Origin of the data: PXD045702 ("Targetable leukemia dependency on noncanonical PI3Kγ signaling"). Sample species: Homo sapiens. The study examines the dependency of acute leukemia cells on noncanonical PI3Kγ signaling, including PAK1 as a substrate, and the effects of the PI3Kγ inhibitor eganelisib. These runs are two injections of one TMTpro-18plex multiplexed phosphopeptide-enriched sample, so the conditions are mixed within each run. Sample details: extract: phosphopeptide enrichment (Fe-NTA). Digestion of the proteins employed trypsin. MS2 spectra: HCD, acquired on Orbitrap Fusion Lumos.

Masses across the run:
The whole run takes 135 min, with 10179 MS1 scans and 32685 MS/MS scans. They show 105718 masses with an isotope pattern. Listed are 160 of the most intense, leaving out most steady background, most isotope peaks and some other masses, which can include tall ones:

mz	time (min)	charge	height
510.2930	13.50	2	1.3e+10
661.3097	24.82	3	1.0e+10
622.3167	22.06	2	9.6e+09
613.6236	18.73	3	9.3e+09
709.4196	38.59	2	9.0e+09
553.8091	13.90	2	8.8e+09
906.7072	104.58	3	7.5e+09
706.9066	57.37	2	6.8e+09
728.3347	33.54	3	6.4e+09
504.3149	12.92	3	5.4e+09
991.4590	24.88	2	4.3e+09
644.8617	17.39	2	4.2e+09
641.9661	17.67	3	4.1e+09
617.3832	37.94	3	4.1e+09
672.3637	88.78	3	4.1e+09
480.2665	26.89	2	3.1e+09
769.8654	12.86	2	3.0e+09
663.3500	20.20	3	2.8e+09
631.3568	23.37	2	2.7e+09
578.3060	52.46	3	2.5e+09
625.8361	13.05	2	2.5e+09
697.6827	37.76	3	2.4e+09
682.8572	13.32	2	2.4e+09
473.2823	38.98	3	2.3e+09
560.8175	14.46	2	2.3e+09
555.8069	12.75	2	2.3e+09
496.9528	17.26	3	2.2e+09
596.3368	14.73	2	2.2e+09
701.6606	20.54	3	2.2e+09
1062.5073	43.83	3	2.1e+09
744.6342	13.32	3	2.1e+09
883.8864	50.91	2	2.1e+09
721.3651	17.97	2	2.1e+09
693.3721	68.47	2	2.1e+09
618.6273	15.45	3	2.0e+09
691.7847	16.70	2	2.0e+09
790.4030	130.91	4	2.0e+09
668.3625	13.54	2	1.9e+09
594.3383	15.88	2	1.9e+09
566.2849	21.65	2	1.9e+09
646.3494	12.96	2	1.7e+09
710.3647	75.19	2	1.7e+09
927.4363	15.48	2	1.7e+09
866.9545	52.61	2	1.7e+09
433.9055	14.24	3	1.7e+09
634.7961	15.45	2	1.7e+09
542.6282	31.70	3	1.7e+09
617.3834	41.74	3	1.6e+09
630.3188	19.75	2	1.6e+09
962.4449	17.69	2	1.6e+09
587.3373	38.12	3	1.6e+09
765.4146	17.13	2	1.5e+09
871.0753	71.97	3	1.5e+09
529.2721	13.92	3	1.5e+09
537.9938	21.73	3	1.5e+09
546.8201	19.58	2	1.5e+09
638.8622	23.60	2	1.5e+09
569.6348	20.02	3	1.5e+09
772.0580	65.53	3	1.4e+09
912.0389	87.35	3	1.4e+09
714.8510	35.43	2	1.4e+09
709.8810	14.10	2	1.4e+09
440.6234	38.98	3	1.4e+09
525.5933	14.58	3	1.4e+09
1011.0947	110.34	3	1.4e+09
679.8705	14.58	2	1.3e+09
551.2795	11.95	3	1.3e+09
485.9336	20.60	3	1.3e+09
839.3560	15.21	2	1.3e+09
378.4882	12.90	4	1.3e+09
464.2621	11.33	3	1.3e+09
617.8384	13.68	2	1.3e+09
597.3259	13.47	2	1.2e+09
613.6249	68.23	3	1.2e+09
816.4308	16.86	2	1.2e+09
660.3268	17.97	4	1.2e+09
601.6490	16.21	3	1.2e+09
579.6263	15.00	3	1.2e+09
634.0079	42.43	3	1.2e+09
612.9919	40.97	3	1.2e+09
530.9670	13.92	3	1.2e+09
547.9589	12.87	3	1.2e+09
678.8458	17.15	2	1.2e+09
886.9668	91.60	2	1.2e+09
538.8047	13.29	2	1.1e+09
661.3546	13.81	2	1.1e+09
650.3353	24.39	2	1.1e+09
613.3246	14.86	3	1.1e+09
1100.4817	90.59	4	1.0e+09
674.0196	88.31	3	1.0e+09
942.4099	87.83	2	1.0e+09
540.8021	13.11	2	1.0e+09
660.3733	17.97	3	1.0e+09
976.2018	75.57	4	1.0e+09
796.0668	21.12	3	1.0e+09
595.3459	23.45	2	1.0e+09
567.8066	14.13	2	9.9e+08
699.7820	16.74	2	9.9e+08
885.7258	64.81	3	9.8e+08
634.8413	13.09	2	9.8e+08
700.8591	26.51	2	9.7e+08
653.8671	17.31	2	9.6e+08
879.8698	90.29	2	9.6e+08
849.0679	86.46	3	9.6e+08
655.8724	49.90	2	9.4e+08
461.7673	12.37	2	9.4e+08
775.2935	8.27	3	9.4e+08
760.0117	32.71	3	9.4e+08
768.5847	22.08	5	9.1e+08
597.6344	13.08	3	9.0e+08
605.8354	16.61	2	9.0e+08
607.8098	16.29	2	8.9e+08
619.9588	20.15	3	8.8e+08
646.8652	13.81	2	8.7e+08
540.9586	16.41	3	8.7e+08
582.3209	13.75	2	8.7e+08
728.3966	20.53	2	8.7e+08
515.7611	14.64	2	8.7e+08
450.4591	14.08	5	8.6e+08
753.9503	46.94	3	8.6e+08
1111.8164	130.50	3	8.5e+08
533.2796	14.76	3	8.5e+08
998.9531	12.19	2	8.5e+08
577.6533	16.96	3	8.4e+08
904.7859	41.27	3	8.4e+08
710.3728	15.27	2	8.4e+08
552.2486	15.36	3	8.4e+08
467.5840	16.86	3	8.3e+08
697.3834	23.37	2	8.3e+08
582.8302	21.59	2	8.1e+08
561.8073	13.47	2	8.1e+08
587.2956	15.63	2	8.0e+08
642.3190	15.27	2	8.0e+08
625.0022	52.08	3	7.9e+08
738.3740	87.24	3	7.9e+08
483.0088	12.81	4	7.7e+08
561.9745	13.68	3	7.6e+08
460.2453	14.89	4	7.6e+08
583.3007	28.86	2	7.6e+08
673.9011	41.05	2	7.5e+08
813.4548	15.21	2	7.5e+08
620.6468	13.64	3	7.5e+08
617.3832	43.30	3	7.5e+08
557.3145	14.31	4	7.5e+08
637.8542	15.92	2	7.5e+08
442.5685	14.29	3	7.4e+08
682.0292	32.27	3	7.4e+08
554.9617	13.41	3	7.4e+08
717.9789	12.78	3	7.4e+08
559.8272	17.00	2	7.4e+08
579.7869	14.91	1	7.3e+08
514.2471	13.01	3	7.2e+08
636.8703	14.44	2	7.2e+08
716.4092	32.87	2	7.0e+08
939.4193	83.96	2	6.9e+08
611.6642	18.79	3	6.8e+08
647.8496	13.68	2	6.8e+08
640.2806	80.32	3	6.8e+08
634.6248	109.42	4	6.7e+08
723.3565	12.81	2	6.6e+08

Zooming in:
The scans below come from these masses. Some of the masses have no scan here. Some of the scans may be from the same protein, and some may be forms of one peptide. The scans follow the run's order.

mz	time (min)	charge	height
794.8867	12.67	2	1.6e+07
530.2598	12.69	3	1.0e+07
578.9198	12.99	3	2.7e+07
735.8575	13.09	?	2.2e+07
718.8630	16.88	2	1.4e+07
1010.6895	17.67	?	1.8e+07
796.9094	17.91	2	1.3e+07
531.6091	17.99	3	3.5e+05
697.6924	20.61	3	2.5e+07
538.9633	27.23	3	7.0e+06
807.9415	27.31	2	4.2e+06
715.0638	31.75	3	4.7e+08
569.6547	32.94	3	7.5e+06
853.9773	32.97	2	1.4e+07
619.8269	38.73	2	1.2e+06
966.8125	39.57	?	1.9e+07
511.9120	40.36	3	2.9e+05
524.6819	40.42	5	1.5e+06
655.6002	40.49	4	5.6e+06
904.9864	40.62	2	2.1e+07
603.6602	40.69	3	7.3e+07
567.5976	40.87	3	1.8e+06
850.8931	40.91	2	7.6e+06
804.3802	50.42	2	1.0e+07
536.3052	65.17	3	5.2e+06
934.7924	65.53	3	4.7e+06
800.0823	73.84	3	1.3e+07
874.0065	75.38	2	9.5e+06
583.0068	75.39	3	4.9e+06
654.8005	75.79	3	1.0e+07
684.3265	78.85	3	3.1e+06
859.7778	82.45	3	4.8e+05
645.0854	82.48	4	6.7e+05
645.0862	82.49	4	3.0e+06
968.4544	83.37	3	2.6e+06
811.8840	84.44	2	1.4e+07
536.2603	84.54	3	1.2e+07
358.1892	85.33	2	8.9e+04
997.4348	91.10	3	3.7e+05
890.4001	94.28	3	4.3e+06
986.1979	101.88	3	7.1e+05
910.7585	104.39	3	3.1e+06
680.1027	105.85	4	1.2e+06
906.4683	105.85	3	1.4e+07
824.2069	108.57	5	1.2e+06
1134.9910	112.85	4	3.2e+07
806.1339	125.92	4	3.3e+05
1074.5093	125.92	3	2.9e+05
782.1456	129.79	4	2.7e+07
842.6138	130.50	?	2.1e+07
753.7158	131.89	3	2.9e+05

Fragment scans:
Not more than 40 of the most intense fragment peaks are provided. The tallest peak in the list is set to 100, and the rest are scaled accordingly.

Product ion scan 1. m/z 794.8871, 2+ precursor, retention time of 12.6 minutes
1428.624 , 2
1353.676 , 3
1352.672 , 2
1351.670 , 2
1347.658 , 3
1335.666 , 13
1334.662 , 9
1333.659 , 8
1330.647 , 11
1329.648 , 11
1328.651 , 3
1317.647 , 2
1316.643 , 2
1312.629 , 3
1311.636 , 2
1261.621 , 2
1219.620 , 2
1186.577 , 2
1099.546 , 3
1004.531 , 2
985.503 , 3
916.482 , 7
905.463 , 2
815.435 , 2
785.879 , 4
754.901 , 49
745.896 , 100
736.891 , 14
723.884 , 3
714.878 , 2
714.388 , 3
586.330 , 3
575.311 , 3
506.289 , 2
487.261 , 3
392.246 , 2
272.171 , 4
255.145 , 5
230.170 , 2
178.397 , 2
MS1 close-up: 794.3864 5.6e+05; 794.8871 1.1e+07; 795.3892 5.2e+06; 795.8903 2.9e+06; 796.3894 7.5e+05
First choice: [TMTpro]-SNS[Phospho]TTQVSQPR, 0.99
Interpreted peaks: 255.145: y2-NH3+, 272.171: y2+, 392.246: b1+, 487.261: y4+, 506.289: b2+, 575.311: b3-H3PO4+, 586.330: y5+, 714.388: y6+, 745.896: precursor-H3PO4++, 785.879: precursor-H2O++, 815.435: y7+, 905.463: b6-H3PO4+, 916.482: y8+, 985.503: y9-H3PO4+, 1004.531: b7-H3PO4+, 1099.546: y10-H3PO4+, 1219.620: b9-H3PO4+

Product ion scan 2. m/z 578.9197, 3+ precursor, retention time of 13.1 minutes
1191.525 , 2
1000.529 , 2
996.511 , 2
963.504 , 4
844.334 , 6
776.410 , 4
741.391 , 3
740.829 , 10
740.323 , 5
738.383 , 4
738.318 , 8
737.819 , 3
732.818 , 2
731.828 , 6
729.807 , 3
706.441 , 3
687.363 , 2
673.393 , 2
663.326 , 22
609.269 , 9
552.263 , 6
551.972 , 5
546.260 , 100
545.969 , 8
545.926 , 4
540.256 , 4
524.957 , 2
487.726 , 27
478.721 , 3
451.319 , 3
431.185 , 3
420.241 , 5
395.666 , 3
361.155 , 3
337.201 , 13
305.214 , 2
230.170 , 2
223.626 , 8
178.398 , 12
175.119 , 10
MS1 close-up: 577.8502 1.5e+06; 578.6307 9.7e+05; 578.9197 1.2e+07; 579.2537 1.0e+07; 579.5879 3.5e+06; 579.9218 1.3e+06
First choice: [TMTpro]-DQDLAS[Phospho]C[Carbamidomethyl]DRDR, 0.99
Interpreted peaks: 175.119: y1+, 223.626: y3++, 305.214: intact tag, 361.155: y5++, 395.666: y6-H3PO4++, 420.241: b1+, 431.185: y7-H3PO4++, 487.726: y8-H3PO4++, 546.260: precursor-H3PO4+++, 609.269: y10-H3PO4++, 663.326: b3+, 731.828: b10-H3PO4++, 776.410: b4+, 1191.525: b8-H3PO4+

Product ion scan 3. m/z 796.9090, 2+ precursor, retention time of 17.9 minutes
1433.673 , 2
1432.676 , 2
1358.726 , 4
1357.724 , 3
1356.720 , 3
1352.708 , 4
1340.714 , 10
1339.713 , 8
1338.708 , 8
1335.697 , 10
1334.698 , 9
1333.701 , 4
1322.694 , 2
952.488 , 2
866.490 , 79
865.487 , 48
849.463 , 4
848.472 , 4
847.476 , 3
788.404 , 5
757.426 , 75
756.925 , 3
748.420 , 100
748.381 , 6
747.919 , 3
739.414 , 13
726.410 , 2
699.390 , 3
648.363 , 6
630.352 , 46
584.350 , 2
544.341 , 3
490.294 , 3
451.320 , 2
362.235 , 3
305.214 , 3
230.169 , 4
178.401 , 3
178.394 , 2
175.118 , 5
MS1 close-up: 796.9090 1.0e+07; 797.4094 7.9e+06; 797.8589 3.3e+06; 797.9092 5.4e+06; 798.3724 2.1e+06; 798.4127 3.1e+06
First choice: [TMTpro]-GQGT[Phospho]PPSGPGVVR, 0.90
Interpreted peaks: 175.118: y1+, 305.214: intact tag, 362.235: b1+, 490.294: b2+, 584.350: y6+, 630.352: b4-H3PO4+, 747.919: precursor-H3PO4++, 847.476: y9-H2O+, 865.487: y9+

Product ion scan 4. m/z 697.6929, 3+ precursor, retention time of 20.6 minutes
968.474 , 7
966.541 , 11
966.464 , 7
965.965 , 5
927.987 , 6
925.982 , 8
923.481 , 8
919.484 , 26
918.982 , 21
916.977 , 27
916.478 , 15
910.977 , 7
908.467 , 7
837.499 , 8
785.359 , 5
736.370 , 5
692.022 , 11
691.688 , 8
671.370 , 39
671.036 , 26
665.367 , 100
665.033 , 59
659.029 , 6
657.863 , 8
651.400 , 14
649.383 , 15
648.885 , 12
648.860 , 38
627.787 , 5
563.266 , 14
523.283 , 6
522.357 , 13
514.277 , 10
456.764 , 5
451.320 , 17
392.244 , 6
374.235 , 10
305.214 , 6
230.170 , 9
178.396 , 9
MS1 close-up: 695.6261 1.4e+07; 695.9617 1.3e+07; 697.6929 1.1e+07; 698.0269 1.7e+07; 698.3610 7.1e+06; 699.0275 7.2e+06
First choice: [TMTpro]-GPVRS[Phospho]EDESVEAK[TMTpro], 0.98
Interpreted peaks: 305.214: intact tag, 392.244: b5-H3PO4++, 451.320: y1+, 456.764: b6-H3PO4++, 514.277: b7-H3PO4++, 522.357: y2+, 563.266: b7++, 627.787: b8++, 651.400: y3+, 665.033: precursor-H3PO4+++, 665.367: precursor-H3PO4+++ M+1, 691.688: precursor-H2O+++, 692.022: precursor-NH3+++, 736.370: b11-H3PO4++, 785.359: b11++, 837.499: y5+, 966.541: y6+

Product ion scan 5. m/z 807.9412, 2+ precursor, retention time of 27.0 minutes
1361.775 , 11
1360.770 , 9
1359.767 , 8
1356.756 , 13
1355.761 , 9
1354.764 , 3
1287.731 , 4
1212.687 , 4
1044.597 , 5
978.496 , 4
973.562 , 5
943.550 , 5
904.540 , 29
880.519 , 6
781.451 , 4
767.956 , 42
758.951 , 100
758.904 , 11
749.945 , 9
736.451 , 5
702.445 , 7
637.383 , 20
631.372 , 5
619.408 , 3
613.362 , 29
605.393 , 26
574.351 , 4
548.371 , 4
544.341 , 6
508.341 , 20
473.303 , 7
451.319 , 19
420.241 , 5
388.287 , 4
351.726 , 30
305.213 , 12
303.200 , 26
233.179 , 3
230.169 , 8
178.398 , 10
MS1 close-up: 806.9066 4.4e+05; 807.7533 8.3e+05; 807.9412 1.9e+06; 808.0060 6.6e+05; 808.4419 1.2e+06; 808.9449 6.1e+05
First choice: [TMTpro]-PAAS[Phospho]PAVGEK[TMTpro], 0.98
Interpreted peaks: 305.213: intact tag, 451.319: y1+, 473.303: b2+, 544.341: b3+, 613.362: b4-H3PO4+, 637.383: y3+, 736.451: y4+, 758.951: precursor-H3PO4++, 781.451: b6-H3PO4+, 880.519: b7-H3PO4+, 904.540: y6+, 973.562: y7-H3PO4+, 978.496: b7+, 1044.597: y8-H3PO4+

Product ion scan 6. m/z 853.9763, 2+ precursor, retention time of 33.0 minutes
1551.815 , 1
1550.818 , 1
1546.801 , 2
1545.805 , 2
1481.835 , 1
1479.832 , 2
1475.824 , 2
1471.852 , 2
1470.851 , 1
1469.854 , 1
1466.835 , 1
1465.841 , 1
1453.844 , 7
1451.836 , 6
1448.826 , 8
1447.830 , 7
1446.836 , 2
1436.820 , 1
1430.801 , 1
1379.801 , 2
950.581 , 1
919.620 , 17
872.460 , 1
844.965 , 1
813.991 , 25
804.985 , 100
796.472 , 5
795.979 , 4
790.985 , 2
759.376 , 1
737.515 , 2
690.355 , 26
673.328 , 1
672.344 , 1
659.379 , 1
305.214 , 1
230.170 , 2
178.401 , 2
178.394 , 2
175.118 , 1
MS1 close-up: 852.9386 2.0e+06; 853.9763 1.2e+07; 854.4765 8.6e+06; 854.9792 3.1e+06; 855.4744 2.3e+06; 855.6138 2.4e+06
First choice: [TMTpro]-K[TMTpro]IS[Phospho]PPSYAR, 0.99
Interpreted peaks: 175.118: y1+, 305.214: intact tag, 672.344: y6-H2O+, 673.328: y6-NH3+, 690.355: y6+, 737.515: b1+, 759.376: y7-H3PO4+, 804.985: precursor-H3PO4++, 844.965: precursor-H2O++, 872.460: y8-H3PO4+, 919.620: b3-H3PO4+

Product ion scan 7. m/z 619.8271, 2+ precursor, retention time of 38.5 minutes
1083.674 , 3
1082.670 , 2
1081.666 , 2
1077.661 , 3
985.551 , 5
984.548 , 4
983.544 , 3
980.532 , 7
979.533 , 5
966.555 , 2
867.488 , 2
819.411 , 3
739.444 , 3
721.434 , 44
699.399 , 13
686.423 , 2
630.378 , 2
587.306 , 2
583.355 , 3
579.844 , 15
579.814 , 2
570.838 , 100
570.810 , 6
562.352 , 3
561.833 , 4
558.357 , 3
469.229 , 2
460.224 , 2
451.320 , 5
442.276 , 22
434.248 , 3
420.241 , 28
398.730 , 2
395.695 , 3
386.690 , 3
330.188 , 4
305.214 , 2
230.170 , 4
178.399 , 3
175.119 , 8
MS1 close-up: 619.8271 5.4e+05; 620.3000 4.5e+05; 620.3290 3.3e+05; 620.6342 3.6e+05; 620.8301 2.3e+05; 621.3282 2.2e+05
First choice: [TMTpro]-DPLS[Phospho]PAVR, 0.99
Interpreted peaks: 175.119: y1+, 305.214: intact tag, 420.241: b1+, 442.276: y4+, 570.838: precursor-H3PO4++, 630.378: b3+, 699.399: b4-H3PO4+, 721.434: y7-H3PO4+, 819.411: y7+, 867.488: b6-H3PO4+, 966.555: b7-H3PO4+

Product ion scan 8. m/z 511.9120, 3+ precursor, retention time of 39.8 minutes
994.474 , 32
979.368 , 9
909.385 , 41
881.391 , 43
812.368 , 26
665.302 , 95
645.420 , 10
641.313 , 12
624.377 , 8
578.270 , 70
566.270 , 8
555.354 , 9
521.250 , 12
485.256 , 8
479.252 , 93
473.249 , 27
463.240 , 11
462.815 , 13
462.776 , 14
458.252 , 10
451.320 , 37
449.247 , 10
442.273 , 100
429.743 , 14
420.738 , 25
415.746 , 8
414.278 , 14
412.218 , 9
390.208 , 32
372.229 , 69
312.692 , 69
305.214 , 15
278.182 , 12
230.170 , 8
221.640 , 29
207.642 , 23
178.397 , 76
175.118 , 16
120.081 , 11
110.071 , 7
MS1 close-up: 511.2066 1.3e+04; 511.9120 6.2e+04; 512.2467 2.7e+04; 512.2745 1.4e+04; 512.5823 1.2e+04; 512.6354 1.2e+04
First choice: [TMTpro]-HLS[Phospho]FSGMSGAR, 0.99
Interpreted peaks: 110.071: imm H, 120.081: imm F, 175.118: y1+, 221.640: b1++, 278.182: b2++, 305.214: intact tag, 312.692: b3-H3PO4++, 390.208: y4+, 414.278: a1+, 429.743: b5-H3PO4++, 442.273: b1+, 458.252: b6-H3PO4++, 479.252: precursor-H3PO4+++, 521.250: y5+, 555.354: b2+, 578.270: y6+, 624.377: b3-H3PO4+, 665.302: y7+, 812.368: y8+, 881.391: y9-H3PO4+, 979.368: y9+, 994.474: y10-H3PO4+

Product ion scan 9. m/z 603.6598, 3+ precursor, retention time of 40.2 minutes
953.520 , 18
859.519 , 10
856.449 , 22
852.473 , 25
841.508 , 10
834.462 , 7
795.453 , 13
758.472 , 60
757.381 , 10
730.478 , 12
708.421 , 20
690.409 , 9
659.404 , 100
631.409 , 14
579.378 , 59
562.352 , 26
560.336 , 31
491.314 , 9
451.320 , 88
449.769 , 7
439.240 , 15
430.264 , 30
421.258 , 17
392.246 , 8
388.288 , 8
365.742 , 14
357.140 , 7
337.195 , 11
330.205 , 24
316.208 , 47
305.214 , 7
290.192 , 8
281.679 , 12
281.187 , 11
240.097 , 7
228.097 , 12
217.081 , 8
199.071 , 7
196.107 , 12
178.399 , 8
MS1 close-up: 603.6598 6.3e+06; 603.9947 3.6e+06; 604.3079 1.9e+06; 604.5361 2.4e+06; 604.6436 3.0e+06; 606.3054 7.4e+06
First choice: [TMTpro]-SVS[Phospho]VVTGSEQK[TMTpro], 0.99
Interpreted peaks: 199.071: int. SE-H2O, 217.081: int. SE, 281.679: y2-NH3++, 290.192: y2++, 305.214: intact tag, 392.246: b1+, 451.320: y1+, 491.314: b2+, 560.336: b3-H3PO4+, 562.352: y2-NH3+, 579.378: y2+, 659.404: b4-H3PO4+, 690.409: y3-H2O+, 708.421: y3+, 757.381: b4+, 758.472: b5-H3PO4+, 795.453: y4+, 834.462: y5-H2O+, 852.473: y5+, 856.449: b5+, 859.519: b6-H3PO4+, 953.520: y6+

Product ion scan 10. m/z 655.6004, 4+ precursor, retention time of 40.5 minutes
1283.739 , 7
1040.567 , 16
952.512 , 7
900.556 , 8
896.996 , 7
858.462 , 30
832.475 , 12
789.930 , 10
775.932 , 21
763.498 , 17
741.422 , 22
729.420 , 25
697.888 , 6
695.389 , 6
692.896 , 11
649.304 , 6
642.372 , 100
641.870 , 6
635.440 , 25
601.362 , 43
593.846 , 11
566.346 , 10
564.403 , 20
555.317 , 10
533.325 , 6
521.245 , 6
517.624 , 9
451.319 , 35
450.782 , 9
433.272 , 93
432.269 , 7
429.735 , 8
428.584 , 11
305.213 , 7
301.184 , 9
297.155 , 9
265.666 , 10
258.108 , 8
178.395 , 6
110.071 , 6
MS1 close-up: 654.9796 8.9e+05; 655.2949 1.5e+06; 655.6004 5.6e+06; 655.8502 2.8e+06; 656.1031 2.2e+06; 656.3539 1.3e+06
First choice: [TMTpro]-QPAQELS[Phospho]PTPGGTAHQALK[TMTpro], 0.99
Interpreted peaks: 110.071: imm H, 258.108: int. QE, 297.155: int. PAQ, 305.213: intact tag, 428.584: y10+++, 433.272: b1+, 450.782: y5++, 451.319: y1+, 521.245: int. PGGTAH, 564.403: y2+, 593.846: y9++, 601.362: b3+, 635.440: y3+, 642.372: y10++, 692.896: y11++, 729.420: b4+, 741.422: y12++, 763.498: y4+, 775.932: y13-H3PO4++, 832.475: y14-H3PO4++, 858.462: b5+, 896.996: y15-H3PO4++, 900.556: y5+, 1040.567: b7-H3PO4+, 1283.739: y10+

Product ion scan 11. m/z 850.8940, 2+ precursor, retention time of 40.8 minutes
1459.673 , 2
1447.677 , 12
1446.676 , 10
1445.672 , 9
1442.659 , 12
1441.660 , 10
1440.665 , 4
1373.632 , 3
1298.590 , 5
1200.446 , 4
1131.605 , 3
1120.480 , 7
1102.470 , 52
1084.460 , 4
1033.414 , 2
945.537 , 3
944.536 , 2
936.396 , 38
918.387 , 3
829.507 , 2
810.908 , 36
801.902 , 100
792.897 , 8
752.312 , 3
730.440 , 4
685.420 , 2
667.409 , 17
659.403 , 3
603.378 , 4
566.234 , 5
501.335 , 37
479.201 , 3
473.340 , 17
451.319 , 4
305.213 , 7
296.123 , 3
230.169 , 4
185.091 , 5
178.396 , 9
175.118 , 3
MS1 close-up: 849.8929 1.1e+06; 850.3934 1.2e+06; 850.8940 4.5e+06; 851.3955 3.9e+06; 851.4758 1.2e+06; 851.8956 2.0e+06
First choice: [TMTpro]-PVPS[Phospho]PSWSGSC[Carbamidomethyl]R, 0.95
Interpreted peaks: 175.118: y1+, 185.091: int. PS, 305.213: intact tag, 473.340: a2+, 479.201: y4+, 501.335: b2+, 566.234: y5+, 667.409: b4-H3PO4+, 752.312: y6+, 801.902: precursor-H3PO4++, 918.387: y8-H2O+, 936.396: y8+, 1102.470: y10-H3PO4+, 1200.446: y10+

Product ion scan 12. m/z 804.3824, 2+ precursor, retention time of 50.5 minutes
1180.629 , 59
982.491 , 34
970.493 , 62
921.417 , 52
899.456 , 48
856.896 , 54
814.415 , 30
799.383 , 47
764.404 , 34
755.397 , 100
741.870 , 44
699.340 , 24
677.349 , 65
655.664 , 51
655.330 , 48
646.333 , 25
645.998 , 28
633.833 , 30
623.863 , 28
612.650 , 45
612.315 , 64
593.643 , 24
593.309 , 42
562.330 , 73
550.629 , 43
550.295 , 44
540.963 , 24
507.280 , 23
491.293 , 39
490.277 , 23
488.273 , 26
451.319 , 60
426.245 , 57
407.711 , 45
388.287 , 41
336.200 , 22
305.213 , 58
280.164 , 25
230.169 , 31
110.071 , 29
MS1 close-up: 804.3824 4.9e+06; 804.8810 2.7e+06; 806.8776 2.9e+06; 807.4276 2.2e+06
First choice: none found

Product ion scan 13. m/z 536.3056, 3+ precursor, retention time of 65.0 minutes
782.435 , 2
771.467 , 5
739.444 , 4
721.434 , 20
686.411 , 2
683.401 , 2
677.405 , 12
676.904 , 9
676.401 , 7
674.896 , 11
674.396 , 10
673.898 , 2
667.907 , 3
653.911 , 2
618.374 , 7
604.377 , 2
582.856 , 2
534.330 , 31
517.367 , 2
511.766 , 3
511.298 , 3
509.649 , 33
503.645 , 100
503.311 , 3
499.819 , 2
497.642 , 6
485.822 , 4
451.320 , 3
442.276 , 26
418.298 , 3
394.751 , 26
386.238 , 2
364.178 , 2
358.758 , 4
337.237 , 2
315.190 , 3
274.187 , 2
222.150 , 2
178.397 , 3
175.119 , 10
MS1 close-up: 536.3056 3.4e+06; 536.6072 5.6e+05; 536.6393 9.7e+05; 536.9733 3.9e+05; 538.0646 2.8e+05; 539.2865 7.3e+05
First choice: [TMTpro]-LVRDPLS[Phospho]PAVR, 0.99
Interpreted peaks: 175.119: y1+, 274.187: y2+, 337.237: b3++, 386.238: b4-NH3++, 394.751: b4++, 418.298: b1+, 442.276: y4+, 499.819: b6++, 503.645: precursor-H3PO4+++, 511.298: y5-H3PO4+, 517.367: b2+, 534.330: b7-H3PO4++, 582.856: b8-H3PO4++, 618.374: b9-H3PO4++, 667.907: b10-H3PO4++, 721.434: y7-H3PO4+, 771.467: b4-NH3+

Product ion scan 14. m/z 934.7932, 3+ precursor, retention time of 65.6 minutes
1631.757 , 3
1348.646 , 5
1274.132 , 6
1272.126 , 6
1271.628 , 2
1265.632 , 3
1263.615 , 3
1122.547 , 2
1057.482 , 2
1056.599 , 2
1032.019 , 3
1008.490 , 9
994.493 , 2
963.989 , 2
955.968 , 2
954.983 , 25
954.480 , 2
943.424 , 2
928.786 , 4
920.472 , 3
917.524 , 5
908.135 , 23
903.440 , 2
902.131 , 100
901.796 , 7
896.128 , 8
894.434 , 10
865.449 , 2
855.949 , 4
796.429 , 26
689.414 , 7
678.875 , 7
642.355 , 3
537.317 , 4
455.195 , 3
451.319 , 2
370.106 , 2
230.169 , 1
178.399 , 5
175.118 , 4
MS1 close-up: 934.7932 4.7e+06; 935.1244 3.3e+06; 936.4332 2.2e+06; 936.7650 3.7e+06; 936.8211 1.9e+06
First choice: [TMTpro]-GVLDLDRPGEPAGEES[Phospho]PGPLQER, 0.90
Interpreted peaks: 175.118: y1+, 537.317: b7++, 642.355: y5+, 678.875: b10++, 689.414: b4+, 796.429: y7+, 855.949: b14++, 865.449: y8-H3PO4+, 894.434: y17-H3PO4++, 902.131: precursor-H3PO4+++, 917.524: b6+, 920.472: b15++, 928.786: precursor-H2O+++, 943.424: y17++, 954.983: b16-H3PO4++, 994.493: y9-H3PO4+, 1008.490: y19-H3PO4++, 1032.019: b18-H3PO4++, 1056.599: b7-NH3+, 1057.482: y19++, 1122.547: y21-H3PO4++, 1265.632: b22-H3PO4++, 1348.646: y13-H3PO4+, 1631.757: y16-H3PO4+

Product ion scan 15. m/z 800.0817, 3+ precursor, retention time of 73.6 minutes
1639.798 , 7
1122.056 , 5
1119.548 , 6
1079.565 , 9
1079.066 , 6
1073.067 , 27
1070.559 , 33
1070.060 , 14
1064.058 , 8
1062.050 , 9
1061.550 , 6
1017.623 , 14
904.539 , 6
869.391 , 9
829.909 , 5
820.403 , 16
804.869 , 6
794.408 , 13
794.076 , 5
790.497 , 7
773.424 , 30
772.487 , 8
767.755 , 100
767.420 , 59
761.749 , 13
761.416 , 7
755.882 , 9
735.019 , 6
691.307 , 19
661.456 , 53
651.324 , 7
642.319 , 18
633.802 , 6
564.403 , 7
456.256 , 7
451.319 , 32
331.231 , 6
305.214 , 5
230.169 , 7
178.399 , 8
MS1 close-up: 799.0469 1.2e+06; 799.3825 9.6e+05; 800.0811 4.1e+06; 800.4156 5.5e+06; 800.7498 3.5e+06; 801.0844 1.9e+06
First choice: [TMTpro]-FSFRS[Phospho]QEDLNEPIK[TMTpro], 0.60; or [TMTpro]-FS[Phospho]FRSQEDLNEPIK[TMTpro], 0.35
Positional isomers that this scan does not fully resolve.
Interpreted peaks (top candidate): 305.214: intact tag, 331.231: y3++, 451.319: y1+, 456.256: b5-H3PO4++, 564.403: y2+, 642.319: b8-H3PO4++, 661.456: y3+, 691.307: b8++, 755.882: b10-H3PO4++, 767.420: precursor-H3PO4+++, 767.755: precursor-H3PO4+++ M+1, 772.487: y4-H2O+, 790.497: y4+, 794.076: precursor-H2O+++, 794.408: precursor-NH3+++, 804.869: b10++, 820.403: b11-H3PO4++, 869.391: b11++, 904.539: y5+, 1017.623: y6+, 1639.798: b11-H3PO4+

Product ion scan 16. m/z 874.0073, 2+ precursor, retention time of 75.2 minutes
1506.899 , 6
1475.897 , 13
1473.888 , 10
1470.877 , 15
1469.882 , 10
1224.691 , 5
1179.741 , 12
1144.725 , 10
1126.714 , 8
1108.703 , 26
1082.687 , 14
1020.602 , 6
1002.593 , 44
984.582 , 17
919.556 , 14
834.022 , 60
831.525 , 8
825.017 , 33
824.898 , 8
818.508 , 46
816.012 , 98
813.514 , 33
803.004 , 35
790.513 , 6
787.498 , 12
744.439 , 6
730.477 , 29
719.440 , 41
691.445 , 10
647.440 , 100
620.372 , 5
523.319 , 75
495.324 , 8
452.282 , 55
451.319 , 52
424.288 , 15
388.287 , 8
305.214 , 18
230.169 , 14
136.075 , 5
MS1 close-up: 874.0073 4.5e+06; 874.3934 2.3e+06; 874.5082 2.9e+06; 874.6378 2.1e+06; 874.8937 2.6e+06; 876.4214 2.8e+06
First choice: [TMTpro]-FAPVVTT[Phospho]PVK[TMTpro], 0.99
Interpreted peaks: 305.214: intact tag, 424.288: a1+, 451.319: y1+, 452.282: b1+, 495.324: a2+, 523.319: b2+, 620.372: b3+, 647.440: y3+, 691.445: a4+, 719.440: b4+, 730.477: y4-H3PO4+, 790.513: a5+, 818.508: b5+, 825.017: precursor-H3PO4++, 831.525: y5-H3PO4+, 919.556: b6+, 1002.593: b7-H3PO4+, 1126.714: y8-H3PO4+, 1224.691: y8+

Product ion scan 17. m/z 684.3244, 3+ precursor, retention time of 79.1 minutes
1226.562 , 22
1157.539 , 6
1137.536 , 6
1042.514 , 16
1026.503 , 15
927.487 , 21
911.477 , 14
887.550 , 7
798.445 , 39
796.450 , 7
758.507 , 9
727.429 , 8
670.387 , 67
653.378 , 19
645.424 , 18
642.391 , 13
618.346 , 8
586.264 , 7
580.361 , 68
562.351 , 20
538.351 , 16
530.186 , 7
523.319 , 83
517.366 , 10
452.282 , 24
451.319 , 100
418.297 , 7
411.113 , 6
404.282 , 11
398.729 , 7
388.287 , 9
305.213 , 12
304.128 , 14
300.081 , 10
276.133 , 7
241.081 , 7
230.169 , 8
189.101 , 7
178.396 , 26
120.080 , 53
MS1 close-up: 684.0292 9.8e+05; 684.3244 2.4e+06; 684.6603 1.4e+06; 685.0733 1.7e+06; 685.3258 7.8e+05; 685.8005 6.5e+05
First choice: [TMTpro]-FAFQEDDS[Phospho]FEK[TMTpro], 0.99
Interpreted peaks: 120.080: imm F, 276.133: int. FQ, 305.213: intact tag, 398.729: y4-H3PO4++, 451.319: y1+, 452.282: b1+, 523.319: b2+, 562.351: y2-H2O+, 580.361: y2+, 642.391: a3+, 670.387: b3+, 727.429: y3+, 796.450: y4-H3PO4+, 798.445: b4+, 911.477: y5-H3PO4+, 927.487: b5+, 1026.503: y6-H3PO4+, 1042.514: b6+, 1157.539: b7+, 1226.562: b8-H3PO4+

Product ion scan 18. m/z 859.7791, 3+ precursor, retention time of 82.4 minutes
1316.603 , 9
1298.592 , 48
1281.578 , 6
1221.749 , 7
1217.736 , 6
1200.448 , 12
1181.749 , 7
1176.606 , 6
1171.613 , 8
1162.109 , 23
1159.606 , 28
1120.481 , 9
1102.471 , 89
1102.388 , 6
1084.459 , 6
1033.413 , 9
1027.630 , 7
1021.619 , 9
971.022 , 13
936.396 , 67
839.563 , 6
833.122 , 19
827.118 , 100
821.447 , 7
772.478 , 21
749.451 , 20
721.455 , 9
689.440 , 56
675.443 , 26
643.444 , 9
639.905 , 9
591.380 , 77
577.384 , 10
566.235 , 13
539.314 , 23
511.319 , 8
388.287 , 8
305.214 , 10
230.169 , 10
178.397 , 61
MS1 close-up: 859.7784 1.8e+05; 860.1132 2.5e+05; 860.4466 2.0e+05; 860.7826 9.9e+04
Relative to scan 11, the neutral mass is about 876.54 Da heavier. The peaks in common include that scan's y5+, y8+ and y10+.
First choice: [TMTpro]-SFPIK[TMTpro]PVPS[Phospho]PSWSGSC[Carbamidomethyl]R, 0.90
Interpreted peaks: 305.214: intact tag, 511.319: a2+, 539.314: b2+, 566.235: y5+, 591.380: b5++, 639.905: b6++, 643.444: int. PIK[TMTpro], 689.440: b7++, 721.455: a4+, 749.451: b4+, 772.478: b9-H3PO4++, 827.118: precursor-H3PO4+++, 839.563: int. PIK[TMTpro]PV, 936.396: y8+, 971.022: y15-H3PO4++, 1102.471: y10-H3PO4+, 1181.749: b5+, 1200.448: y10+, 1298.592: y12-H3PO4+

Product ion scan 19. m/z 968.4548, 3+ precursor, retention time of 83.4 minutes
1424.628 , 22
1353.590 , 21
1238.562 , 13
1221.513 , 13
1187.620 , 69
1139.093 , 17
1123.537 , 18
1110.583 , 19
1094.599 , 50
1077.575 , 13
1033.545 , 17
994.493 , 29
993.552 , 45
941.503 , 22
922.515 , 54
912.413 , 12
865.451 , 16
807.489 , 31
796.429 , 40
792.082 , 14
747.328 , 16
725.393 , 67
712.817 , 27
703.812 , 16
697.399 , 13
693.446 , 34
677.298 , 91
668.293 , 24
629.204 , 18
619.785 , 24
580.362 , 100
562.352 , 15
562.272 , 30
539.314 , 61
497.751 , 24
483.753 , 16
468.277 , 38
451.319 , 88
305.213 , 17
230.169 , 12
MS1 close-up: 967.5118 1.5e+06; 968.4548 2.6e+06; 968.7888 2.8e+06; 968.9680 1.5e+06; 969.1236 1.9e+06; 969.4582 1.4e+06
First choice: [TMTpro]-YAWAS[Phospho]EEDDASSLTADNLEK[TMTpro], 0.99
Interpreted peaks: 305.213: intact tag, 451.319: y1+, 468.277: b1+, 539.314: b2+, 562.352: y2-H2O+, 580.362: y2+, 693.446: y3+, 697.399: a3+, 725.393: b3+, 796.429: b4+, 807.489: y4+, 865.451: b5-H3PO4+, 922.515: y5+, 993.552: y6+, 994.493: b6-H3PO4+, 1077.575: y7-NH3+, 1094.599: y7+, 1123.537: b7-H3PO4+, 1221.513: b7+, 1238.562: b8-H3PO4+, 1353.590: b9-H3PO4+, 1424.628: b10-H3PO4+

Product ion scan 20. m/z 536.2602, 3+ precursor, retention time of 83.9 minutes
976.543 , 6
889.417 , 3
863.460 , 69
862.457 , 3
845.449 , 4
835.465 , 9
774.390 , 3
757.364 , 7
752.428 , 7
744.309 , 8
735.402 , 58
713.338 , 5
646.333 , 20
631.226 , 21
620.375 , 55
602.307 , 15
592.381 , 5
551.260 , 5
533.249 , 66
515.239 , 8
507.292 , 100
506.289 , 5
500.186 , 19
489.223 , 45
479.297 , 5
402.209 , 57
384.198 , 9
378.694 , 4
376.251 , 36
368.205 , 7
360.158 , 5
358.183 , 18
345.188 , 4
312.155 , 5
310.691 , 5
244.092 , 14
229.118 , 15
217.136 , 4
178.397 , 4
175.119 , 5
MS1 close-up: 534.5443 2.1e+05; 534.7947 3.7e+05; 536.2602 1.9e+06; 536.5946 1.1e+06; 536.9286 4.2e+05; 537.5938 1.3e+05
First choice: [TMTpro]-AMLDQLMGTS[Phospho]R, 0.80; or [TMTpro]-AMLDQLMGT[Phospho]SR, 0.15
Positional isomers that this scan does not fully resolve.
Interpreted peaks (top candidate): 175.119: y1+, 229.118: int. LD, 244.092: int. DQ, 345.188: y3-H3PO4+, 360.158: int. MLD, 376.251: b1+, 402.209: y4-H3PO4+, 479.297: a2+, 500.186: y4+, 507.292: b2+, 533.249: y5-H3PO4+, 592.381: a3+, 620.375: b3+, 631.226: y5+, 646.333: y6-H3PO4+, 735.402: b4+, 744.309: y6+, 774.390: y7-H3PO4+, 835.465: a5+, 845.449: b5-H2O+, 863.460: b5+, 889.417: y8-H3PO4+, 976.543: b6+

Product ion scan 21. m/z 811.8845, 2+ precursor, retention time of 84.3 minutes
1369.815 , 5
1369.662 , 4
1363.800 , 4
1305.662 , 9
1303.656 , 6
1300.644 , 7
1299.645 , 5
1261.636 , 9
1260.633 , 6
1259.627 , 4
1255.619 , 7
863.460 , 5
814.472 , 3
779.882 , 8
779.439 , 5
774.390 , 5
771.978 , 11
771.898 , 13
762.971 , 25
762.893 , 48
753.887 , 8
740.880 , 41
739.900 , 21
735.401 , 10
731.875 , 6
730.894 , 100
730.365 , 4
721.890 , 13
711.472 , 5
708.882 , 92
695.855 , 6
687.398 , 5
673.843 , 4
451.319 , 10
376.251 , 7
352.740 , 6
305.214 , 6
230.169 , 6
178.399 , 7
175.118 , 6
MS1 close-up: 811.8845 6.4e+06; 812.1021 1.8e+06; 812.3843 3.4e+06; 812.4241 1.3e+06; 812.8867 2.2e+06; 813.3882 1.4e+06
First choice: [TMTpro]-AMLDQLM[Oxidation]GTS[Phospho]R, 0.55; or [TMTpro]-AMLDQLM[Oxidation]GT[Phospho]SR, 0.35
Positional isomers that this scan does not fully resolve.
Interpreted peaks (top candidate): 175.118: y1+, 305.214: intact tag, 376.251: b1+, 735.401: b4+, 762.893: precursor-H3PO4++, 779.882: precursor-CH4SO++, 863.460: b5+

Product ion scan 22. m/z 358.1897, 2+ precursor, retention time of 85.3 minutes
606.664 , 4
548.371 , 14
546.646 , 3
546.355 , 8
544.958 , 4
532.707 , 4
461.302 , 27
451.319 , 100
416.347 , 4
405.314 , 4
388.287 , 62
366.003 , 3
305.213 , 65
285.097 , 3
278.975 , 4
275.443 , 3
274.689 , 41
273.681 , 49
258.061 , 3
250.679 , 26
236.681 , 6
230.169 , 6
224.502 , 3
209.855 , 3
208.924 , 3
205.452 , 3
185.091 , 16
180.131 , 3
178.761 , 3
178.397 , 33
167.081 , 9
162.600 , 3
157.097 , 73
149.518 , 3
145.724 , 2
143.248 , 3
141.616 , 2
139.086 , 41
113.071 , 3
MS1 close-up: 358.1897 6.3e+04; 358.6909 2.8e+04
First choice: unknown

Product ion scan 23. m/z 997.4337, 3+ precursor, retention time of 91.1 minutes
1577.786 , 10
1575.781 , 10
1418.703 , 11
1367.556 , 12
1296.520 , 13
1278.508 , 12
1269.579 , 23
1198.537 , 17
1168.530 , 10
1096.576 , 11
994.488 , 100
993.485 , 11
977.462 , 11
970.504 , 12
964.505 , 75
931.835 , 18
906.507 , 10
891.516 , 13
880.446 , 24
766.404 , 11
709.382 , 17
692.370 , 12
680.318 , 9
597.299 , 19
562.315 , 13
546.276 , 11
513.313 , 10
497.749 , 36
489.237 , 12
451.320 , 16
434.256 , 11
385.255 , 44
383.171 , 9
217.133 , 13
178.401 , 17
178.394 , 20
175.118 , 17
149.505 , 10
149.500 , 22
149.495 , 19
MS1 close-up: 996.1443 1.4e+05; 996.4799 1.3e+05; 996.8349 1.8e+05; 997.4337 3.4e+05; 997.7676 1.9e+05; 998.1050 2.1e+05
First choice: [TMTpro]-EQFGNNPFSSLAGNSDS[Phospho]SSS[Phospho]QPLR, 0.20; or [TMTpro]-EQFGNNPFSSLAGNS[Phospho]DSSSS[Phospho]QPLR, 0.15; or [TMTpro]-EQFGNNPFSSLAGNSDSS[Phospho]SS[Phospho]QPLR, 0.15; or [TMTpro]-EQFGNNPFSSLAGNSDSSS[Phospho]S[Phospho]QPLR, 0.10
Positional isomers that this scan does not fully resolve.
Interpreted peaks (top candidate): 175.118: y1+, 385.255: y3+, 434.256: b1+, 513.313: y4+, 562.315: b2+, 680.318: y5+, 709.382: b3+, 766.404: b4+, 880.446: b5+, 977.462: b6-NH3+, 994.488: b6+, 1296.520: y12-H3PO4+, 1367.556: y13-H3PO4+

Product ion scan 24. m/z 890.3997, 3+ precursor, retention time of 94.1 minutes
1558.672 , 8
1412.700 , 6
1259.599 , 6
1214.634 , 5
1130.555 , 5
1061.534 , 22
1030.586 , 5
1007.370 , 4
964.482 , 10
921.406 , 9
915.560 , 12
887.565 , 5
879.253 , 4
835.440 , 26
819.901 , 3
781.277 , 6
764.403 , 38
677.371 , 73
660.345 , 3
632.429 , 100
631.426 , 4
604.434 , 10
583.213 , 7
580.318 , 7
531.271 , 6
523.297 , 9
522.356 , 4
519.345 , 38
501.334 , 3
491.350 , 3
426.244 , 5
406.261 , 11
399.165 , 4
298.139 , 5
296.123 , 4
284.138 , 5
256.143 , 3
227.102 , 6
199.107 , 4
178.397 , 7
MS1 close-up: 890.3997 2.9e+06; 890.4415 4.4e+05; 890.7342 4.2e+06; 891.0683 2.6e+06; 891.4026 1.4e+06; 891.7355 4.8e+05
First choice: [TMTpro]-TLLPWDS[Phospho]DES[Phospho]PEASPGPPGPR, 0.99
Interpreted peaks: 199.107: int. PE-CO, 227.102: int. PE, 256.143: int. PW-CO, 284.138: int. PW, 298.139: int. PEA, 399.165: int. PWD, 406.261: b1+, 426.244: y4+, 491.350: a2+, 501.334: b2-H2O+, 519.345: b2+, 523.297: y5+, 531.271: y11++, 580.318: y6+, 604.434: a3+, 632.429: b3+, 660.345: y7-NH3+, 677.371: y7+, 764.403: y8+, 835.440: y9+, 887.565: a5+, 915.560: b5+, 964.482: y10+, 1030.586: b6+, 1061.534: y11+, 1130.555: y12-H3PO4+, 1214.634: b8-H3PO4+, 1259.599: y13-H3PO4+

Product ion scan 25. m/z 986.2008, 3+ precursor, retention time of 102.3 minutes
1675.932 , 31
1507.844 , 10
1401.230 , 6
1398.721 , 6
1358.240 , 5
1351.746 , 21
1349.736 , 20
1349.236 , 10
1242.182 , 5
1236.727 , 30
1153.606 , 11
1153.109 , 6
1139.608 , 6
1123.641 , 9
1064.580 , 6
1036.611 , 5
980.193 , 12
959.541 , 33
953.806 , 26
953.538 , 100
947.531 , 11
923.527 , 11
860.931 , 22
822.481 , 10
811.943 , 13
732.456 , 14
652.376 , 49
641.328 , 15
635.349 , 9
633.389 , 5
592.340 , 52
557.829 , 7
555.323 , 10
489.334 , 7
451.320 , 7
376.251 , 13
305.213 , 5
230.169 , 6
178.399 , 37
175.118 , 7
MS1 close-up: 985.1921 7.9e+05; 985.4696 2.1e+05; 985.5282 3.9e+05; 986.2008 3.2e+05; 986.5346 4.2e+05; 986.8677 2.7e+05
First choice: [TMTpro]-AIGSVPERS[Phospho]PAGVDLSLTGLPPPVSR, 0.99
Interpreted peaks: 175.118: y1+, 305.213: intact tag, 376.251: b1+, 489.334: b2+, 555.323: y5+, 557.829: b8++, 592.340: b9-H3PO4++, 633.389: b4+, 635.349: y6-NH3+, 641.328: b9++, 652.376: y6+, 732.456: b5+, 811.943: b14-H3PO4++, 822.481: y8+, 860.931: b14++, 923.527: y9+, 953.538: precursor-H3PO4+++, 980.193: precursor-H2O+++, 1036.611: y10+, 1123.641: y11+, 1153.109: b20++, 1153.606: y22-H2O++, 1236.727: y12+, 1242.182: y25-H3PO4++, 1351.746: y13+, 1507.844: y15+, 1675.932: y17+

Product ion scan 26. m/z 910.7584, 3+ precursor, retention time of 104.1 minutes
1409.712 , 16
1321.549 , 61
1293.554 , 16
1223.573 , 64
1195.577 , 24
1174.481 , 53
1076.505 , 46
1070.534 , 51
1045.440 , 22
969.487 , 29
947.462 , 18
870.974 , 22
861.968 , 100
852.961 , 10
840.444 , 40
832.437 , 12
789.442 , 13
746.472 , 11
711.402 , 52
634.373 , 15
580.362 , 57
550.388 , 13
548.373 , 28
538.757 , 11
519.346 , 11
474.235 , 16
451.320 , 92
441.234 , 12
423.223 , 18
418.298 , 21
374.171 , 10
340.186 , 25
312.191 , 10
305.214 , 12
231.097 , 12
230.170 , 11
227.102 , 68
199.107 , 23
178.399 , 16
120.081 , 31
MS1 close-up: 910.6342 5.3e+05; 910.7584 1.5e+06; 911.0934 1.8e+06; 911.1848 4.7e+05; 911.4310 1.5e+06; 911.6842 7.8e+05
First choice: [TMTpro]-LTDS[Phospho]EDEFPEITEEMEK[TMTpro], 0.99
Interpreted peaks: 120.081: imm F, 199.107: int. PE-CO, 227.102: int. PE, 231.097: int. TE, 305.214: intact tag, 340.186: int. PEI, 374.171: int. EFP, 418.298: b1+, 441.234: int. PEIT, 451.320: y1+, 519.346: b2+, 580.362: y2+, 634.373: b3+, 711.402: y3+, 832.437: b5-H3PO4+, 840.444: y4+, 947.462: b6-H3PO4+, 969.487: y5+, 1045.440: b6+, 1070.534: y6+, 1076.505: b7-H3PO4+, 1174.481: b7+, 1223.573: b8-H3PO4+, 1293.554: a8+, 1321.549: b8+, 1409.712: y9+

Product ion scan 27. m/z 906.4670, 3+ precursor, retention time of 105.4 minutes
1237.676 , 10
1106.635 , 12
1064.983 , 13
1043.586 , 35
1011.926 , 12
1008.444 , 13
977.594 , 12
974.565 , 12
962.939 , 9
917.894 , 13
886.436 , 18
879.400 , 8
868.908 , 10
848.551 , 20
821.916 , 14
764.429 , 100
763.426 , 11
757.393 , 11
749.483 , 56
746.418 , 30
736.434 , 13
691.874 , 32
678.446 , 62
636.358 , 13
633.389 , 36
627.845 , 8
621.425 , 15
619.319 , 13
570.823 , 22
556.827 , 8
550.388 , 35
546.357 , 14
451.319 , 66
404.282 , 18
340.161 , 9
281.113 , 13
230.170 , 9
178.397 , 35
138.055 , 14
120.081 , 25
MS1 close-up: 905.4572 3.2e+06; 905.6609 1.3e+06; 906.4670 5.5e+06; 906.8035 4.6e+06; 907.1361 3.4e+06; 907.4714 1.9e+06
First choice: [TMTpro]-VAASMPLS[Phospho]PGGQMEEVAGAVK[TMTpro], 0.99
Interpreted peaks: 340.161: int. PGGQ, 404.282: b1+, 451.319: y1+, 546.357: b3+, 550.388: y2+, 621.425: y3+, 633.389: b4+, 678.446: y4+, 736.434: a5+, 746.418: b5-H2O+, 749.483: y5+, 764.429: b5+, 848.551: y6+, 974.565: b7+, 977.594: y7+, 1043.586: b8-H3PO4+, 1106.635: y8+, 1237.676: y9+

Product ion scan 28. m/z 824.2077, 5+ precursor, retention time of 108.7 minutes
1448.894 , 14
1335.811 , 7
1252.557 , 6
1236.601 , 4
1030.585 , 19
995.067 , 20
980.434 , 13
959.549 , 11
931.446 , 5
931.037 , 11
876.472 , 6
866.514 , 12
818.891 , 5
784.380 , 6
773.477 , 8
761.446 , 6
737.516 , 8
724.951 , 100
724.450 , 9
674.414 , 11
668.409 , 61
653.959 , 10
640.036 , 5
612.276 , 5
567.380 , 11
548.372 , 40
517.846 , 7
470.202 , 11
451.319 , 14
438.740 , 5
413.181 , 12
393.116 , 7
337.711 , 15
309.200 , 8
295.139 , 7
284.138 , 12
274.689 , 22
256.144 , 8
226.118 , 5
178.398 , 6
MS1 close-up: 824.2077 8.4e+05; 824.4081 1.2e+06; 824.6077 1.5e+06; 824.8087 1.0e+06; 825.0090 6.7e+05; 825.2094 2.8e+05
First choice: [TMTpro]-K[TMTpro]PSLVSDLPWEGAAPQS[Phospho]PSFSGSEDSGS[Phospho]PK[TMTpro], 0.95
Interpreted peaks: 226.118: int. PQ, 256.144: int. PW-CO, 274.689: y2++, 284.138: int. PW, 309.200: y3-H3PO4++, 337.711: y4-H3PO4++, 393.116: int. PQS[Phospho], 413.181: int. PWE, 438.740: y6-H3PO4++, 451.319: y1+, 470.202: int. PWEG, 517.846: b4++, 548.372: y2+, 567.380: b5++, 612.276: int. PWEGAA, 668.409: b7++, 674.414: y4-H3PO4+, 724.951: b8++, 737.516: b1+, 761.446: y5-H3PO4+, 773.477: b9++, 784.380: y13-H3PO4++, 866.514: b10++, 876.472: y6-H3PO4+, 931.037: b11++, 959.549: b12++, 980.434: y16-H3PO4++, 995.067: b13++, 1030.585: b14++, 1236.601: y10-H3PO4+, 1335.811: b7+, 1448.894: b8+

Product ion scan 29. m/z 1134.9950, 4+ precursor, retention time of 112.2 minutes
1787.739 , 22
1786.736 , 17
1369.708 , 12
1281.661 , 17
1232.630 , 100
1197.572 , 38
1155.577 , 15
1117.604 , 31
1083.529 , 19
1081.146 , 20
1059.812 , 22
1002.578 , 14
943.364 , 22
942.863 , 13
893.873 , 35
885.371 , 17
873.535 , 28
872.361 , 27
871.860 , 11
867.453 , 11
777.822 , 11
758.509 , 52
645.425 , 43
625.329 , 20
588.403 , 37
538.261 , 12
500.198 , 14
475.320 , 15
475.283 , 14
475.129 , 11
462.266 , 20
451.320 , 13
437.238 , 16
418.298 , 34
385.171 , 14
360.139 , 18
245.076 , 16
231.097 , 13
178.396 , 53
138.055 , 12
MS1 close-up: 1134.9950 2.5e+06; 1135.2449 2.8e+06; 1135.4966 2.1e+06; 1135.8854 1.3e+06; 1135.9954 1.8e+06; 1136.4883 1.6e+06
First choice: [TMTpro]-TS[Phospho]PLTS[Phospho]PTNC[Carbamidomethyl]SHGGLSPSMLDYDTENLNSEEIYSSLR, 0.25; or [TMTpro]-TS[Phospho]PLTSPTNC[Carbamidomethyl]SHGGLS[Phospho]PSMLDYDTENLNSEEIYSSLR, 0.15
Positional isomers that this scan does not fully resolve.
Interpreted peaks (top candidate): 462.266: y4+, 475.283: b2-H3PO4+, 625.329: y5+, 867.453: y7+, 1083.529: y9+, 1197.572: y10+

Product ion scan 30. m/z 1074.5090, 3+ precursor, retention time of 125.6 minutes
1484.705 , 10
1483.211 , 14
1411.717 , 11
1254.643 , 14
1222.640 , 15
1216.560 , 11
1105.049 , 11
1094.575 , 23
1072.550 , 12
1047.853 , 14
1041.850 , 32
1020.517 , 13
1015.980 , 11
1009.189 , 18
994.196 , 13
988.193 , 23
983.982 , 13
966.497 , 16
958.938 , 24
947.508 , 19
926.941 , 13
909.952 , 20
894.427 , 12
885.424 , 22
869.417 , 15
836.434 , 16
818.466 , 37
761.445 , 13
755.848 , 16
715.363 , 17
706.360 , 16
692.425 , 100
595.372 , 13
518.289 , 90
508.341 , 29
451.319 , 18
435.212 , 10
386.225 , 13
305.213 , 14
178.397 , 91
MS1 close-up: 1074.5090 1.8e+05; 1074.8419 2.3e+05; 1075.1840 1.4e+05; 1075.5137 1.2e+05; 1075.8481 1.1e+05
First choice: [TMTpro]-SGS[Phospho]PRPTEPTDFLM[Oxidation]LFEGS[Phospho]PSGK[TMTpro], 0.85; or [TMTpro]-S[Phospho]GSPRPTEPTDFLM[Oxidation]LFEGS[Phospho]PSGK[TMTpro], 0.10
Positional isomers that this scan does not fully resolve.
Interpreted peaks (top candidate): 305.213: intact tag, 386.225: b5-H3PO4++, 435.212: b5++, 451.319: y1+, 508.341: y2+, 518.289: b3-H3PO4+, 595.372: y3+, 692.425: y4+, 706.360: b11-H3PO4++, 761.445: y5-H3PO4+, 818.466: y6-H3PO4+, 836.434: b13-H3PO4++, 869.417: b5+, 885.424: b13++, 909.952: b14-H3PO4++, 947.508: y7-H3PO4+, 958.938: b14++, 966.497: b15-H3PO4++, 1041.850: precursor-H3PO4+++, 1094.575: y8-H3PO4+, 1216.560: b19-H3PO4++, 1254.643: y20-H3PO4++, 1411.717: b11-H3PO4+

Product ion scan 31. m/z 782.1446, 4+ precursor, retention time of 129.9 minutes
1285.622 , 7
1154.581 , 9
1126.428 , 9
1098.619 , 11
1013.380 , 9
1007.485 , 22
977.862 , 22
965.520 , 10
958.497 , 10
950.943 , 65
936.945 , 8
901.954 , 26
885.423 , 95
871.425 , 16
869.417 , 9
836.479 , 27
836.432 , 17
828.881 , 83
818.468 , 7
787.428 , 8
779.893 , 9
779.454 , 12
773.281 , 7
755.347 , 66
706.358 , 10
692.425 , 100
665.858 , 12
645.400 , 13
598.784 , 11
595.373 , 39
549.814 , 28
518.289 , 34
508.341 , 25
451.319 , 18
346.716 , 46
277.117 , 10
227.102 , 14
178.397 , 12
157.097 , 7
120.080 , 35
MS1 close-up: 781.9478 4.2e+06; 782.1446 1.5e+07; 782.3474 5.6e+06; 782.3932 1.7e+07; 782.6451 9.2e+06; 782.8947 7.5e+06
Compared with scan 30, this peptide measures about 95.96 Da lighter. The peaks in common include scan 30's b5+, b13++, y1+, y2+, y3+ and y4+.
First choice: [TMTpro]-SGS[Phospho]PRPTEPTDFLMLFEGSPSGK[TMTpro], 0.85; or [TMTpro]-S[Phospho]GSPRPTEPTDFLMLFEGSPSGK[TMTpro], 0.15
Positional isomers that this scan does not fully resolve.
Interpreted peaks (top candidate): 120.080: imm F, 227.102: int. EP, 277.117: int. FE, 346.716: y4++, 451.319: y1+, 508.341: y2+, 518.289: b3-H3PO4+, 595.373: y3+, 598.784: b8++, 692.425: y4+, 706.358: b11-H3PO4++, 755.347: b11++, 779.454: y5+, 779.893: b12-H3PO4++, 818.468: y6-H2O+, 828.881: b12++, 836.432: b13-H3PO4++, 836.479: y6+, 869.417: b5+, 885.423: b13++, 901.954: b14-H3PO4++, 950.943: b14++, 958.497: b15-H3PO4++, 965.520: y7+, 1007.485: b15++

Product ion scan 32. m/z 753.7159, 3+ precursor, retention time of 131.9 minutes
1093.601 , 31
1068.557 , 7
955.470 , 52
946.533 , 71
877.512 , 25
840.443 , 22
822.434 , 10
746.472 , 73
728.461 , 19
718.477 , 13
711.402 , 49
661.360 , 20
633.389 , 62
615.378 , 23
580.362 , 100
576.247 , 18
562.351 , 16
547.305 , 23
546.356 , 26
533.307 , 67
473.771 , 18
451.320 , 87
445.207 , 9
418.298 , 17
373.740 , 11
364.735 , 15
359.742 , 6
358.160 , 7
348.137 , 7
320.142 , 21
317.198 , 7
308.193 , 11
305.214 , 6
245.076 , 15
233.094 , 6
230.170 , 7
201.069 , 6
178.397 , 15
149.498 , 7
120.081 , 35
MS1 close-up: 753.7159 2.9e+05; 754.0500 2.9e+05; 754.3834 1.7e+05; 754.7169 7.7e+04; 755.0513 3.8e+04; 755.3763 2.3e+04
First choice: [TMTpro]-LQSIMS[Phospho]FLDEMEK[TMTpro], 0.99
Interpreted peaks: 120.081: imm F, 245.076: int. DE, 305.214: intact tag, 358.160: int. LDE, 418.298: b1+, 451.320: y1+, 546.356: b2+, 562.351: y2-H2O+, 580.362: y2+, 615.378: b3-H2O+, 633.389: b3+, 711.402: y3+, 718.477: a4+, 728.461: b4-H2O+, 746.472: b4+, 822.434: y4-H2O+, 840.443: y4+, 877.512: b5+, 946.533: b6-H3PO4+, 955.470: y5+, 1068.557: y6+, 1093.601: b7-H3PO4+

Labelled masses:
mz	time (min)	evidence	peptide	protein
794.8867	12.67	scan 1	[TMTpro]-SNS[Phospho]TTQVSQPR	CEP131
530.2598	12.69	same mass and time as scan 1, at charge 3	[TMTpro]-SNS[Phospho]TTQVSQPR	CEP131
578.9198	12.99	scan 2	[TMTpro]-DQDLAS[Phospho]C[Carbamidomethyl]DRDR	LUC7L2
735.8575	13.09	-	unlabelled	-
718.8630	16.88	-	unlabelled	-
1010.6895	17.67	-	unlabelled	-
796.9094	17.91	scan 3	[TMTpro]-GQGT[Phospho]PPSGPGVVR	KMT2B
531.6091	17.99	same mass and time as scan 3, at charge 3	[TMTpro]-GQGT[Phospho]PPSGPGVVR	KMT2B
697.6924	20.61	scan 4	[TMTpro]-GPVRS[Phospho]EDESVEAK[TMTpro]	KMT2B
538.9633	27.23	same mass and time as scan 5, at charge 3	[TMTpro]-PAAS[Phospho]PAVGEK[TMTpro]	CLASRP
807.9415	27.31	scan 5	[TMTpro]-PAAS[Phospho]PAVGEK[TMTpro]	CLASRP
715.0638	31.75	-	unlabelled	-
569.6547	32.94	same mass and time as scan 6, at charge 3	[TMTpro]-K[TMTpro]IS[Phospho]PPSYAR	CLASRP
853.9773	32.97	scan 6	[TMTpro]-K[TMTpro]IS[Phospho]PPSYAR	CLASRP
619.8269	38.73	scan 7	[TMTpro]-DPLS[Phospho]PAVR	MTFR2
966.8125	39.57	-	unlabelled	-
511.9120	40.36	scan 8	[TMTpro]-HLS[Phospho]FSGMSGAR	KMT2B
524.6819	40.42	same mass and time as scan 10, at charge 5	[TMTpro]-QPAQELS[Phospho]PTPGGTAHQALK[TMTpro]	CEP131
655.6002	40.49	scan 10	[TMTpro]-QPAQELS[Phospho]PTPGGTAHQALK[TMTpro]	CEP131
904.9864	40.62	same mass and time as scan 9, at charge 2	[TMTpro]-SVS[Phospho]VVTGSEQK[TMTpro]	CEP131
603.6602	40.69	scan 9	[TMTpro]-SVS[Phospho]VVTGSEQK[TMTpro]	CEP131
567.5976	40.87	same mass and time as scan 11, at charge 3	[TMTpro]-PVPS[Phospho]PSWSGSC[Carbamidomethyl]R	SENP1
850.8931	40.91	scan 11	[TMTpro]-PVPS[Phospho]PSWSGSC[Carbamidomethyl]R	SENP1
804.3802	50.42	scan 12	unlabelled	-
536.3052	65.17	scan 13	[TMTpro]-LVRDPLS[Phospho]PAVR	MTFR2
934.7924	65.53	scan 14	[TMTpro]-GVLDLDRPGEPAGEES[Phospho]PGPLQER	KMT2B
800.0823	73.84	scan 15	[TMTpro]-FSFRS[Phospho]QEDLNEPIK[TMTpro] (site uncertain)	CLASP1
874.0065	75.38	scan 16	[TMTpro]-FAPVVTT[Phospho]PVK[TMTpro]	KMT2B
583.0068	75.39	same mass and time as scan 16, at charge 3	[TMTpro]-FAPVVTT[Phospho]PVK[TMTpro]	KMT2B
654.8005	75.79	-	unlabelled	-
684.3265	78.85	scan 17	[TMTpro]-FAFQEDDS[Phospho]FEK[TMTpro]	MTFR2
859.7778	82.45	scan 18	[TMTpro]-SFPIK[TMTpro]PVPS[Phospho]PSWSGSC[Carbamidomethyl]R	SENP1
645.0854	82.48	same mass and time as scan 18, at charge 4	[TMTpro]-SFPIK[TMTpro]PVPS[Phospho]PSWSGSC[Carbamidomethyl]R	SENP1
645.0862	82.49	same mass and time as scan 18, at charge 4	[TMTpro]-SFPIK[TMTpro]PVPS[Phospho]PSWSGSC[Carbamidomethyl]R	SENP1
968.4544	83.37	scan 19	[TMTpro]-YAWAS[Phospho]EEDDASSLTADNLEK[TMTpro]	a variant or close relative of CEP131
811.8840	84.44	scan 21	[TMTpro]-AMLDQLM[Oxidation]GTS[Phospho]R (site uncertain)	LUC7L2
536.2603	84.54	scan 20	[TMTpro]-AMLDQLMGTS[Phospho]R (site uncertain)	LUC7L2
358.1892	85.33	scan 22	unlabelled	-
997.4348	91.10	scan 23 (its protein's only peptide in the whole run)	[TMTpro]-EQFGNNPFSSLAGNSDS[Phospho]SSS[Phospho]QPLR (only a guess)	UBQLN4, if the peptide is right (rests on one peptide)
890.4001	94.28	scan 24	[TMTpro]-TLLPWDS[Phospho]DES[Phospho]PEASPGPPGPR	KMT2B
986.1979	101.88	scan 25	[TMTpro]-AIGSVPERS[Phospho]PAGVDLSLTGLPPPVSR	CEP131
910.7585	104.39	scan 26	[TMTpro]-LTDS[Phospho]EDEFPEITEEMEK[TMTpro]	SENP1
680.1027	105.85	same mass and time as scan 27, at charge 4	[TMTpro]-VAASMPLS[Phospho]PGGQMEEVAGAVK[TMTpro]	KMT2B
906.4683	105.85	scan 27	[TMTpro]-VAASMPLS[Phospho]PGGQMEEVAGAVK[TMTpro]	KMT2B
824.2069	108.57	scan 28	[TMTpro]-K[TMTpro]PSLVSDLPWEGAAPQS[Phospho]PSFSGSEDSGS[Phospho]PK[TMTpro]	SNTB2
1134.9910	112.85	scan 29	[TMTpro]-TS[Phospho]PLTS[Phospho]PTNC[Carbamidomethyl]SHGGLSPSMLDYDTENLNSEEIYSSLR (only a guess)	a variant or close relative of CLASP1, if the peptide is right
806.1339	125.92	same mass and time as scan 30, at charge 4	[TMTpro]-SGS[Phospho]PRPTEPTDFLM[Oxidation]LFEGS[Phospho]PSGK[TMTpro] (site uncertain)	CEP131
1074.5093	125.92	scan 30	[TMTpro]-SGS[Phospho]PRPTEPTDFLM[Oxidation]LFEGS[Phospho]PSGK[TMTpro] (site uncertain)	CEP131
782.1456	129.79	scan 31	[TMTpro]-SGS[Phospho]PRPTEPTDFLMLFEGSPSGK[TMTpro] (site uncertain)	CEP131
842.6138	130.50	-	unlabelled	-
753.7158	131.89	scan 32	[TMTpro]-LQSIMS[Phospho]FLDEMEK[TMTpro]	CEP131

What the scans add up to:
- Scans 1, 9, 10, 19, 25, 30, 31 and 32: 7 peptides of Centrosomal protein of 131 kDa (CEP131, Q9UPN4) or of its close relatives.
- Scans 2, 20 and 21: 2 peptides of Putative RNA-binding protein Luc7-like 2 (LUC7L2, Q9Y383). These scans cover residues 9-19 and 342-352 of its 392 residues.
- Scans 3, 4, 8, 14, 16, 24 and 27: 7 peptides of Histone-lysine N-methyltransferase 2B (KMT2B, Q9UMN6). These scans cover residues 707-716, 814-834, 840-852, 1026-1046, 2080-2092, 2333-2355 and 2453-2463 of its 2715 residues.
- Scans 5 and 6: 2 peptides of CLK4-associating serine/arginine rich protein (CLASRP, Q8N2M8). These scans cover residues 283-291 and 544-553 of its 674 residues.
- Scans 7, 13 and 17: 3 peptides of Mitochondrial fission regulator 2 (MTFR2, Q6P444). These scans cover residues 113-123 and 321-331 of its 385 residues.
- Scans 11, 18 and 26: 3 peptides of Sentrin-specific protease 1 (SENP1, Q9P0U3). These scans cover residues 149-165 and 413-429 of its 644 residues.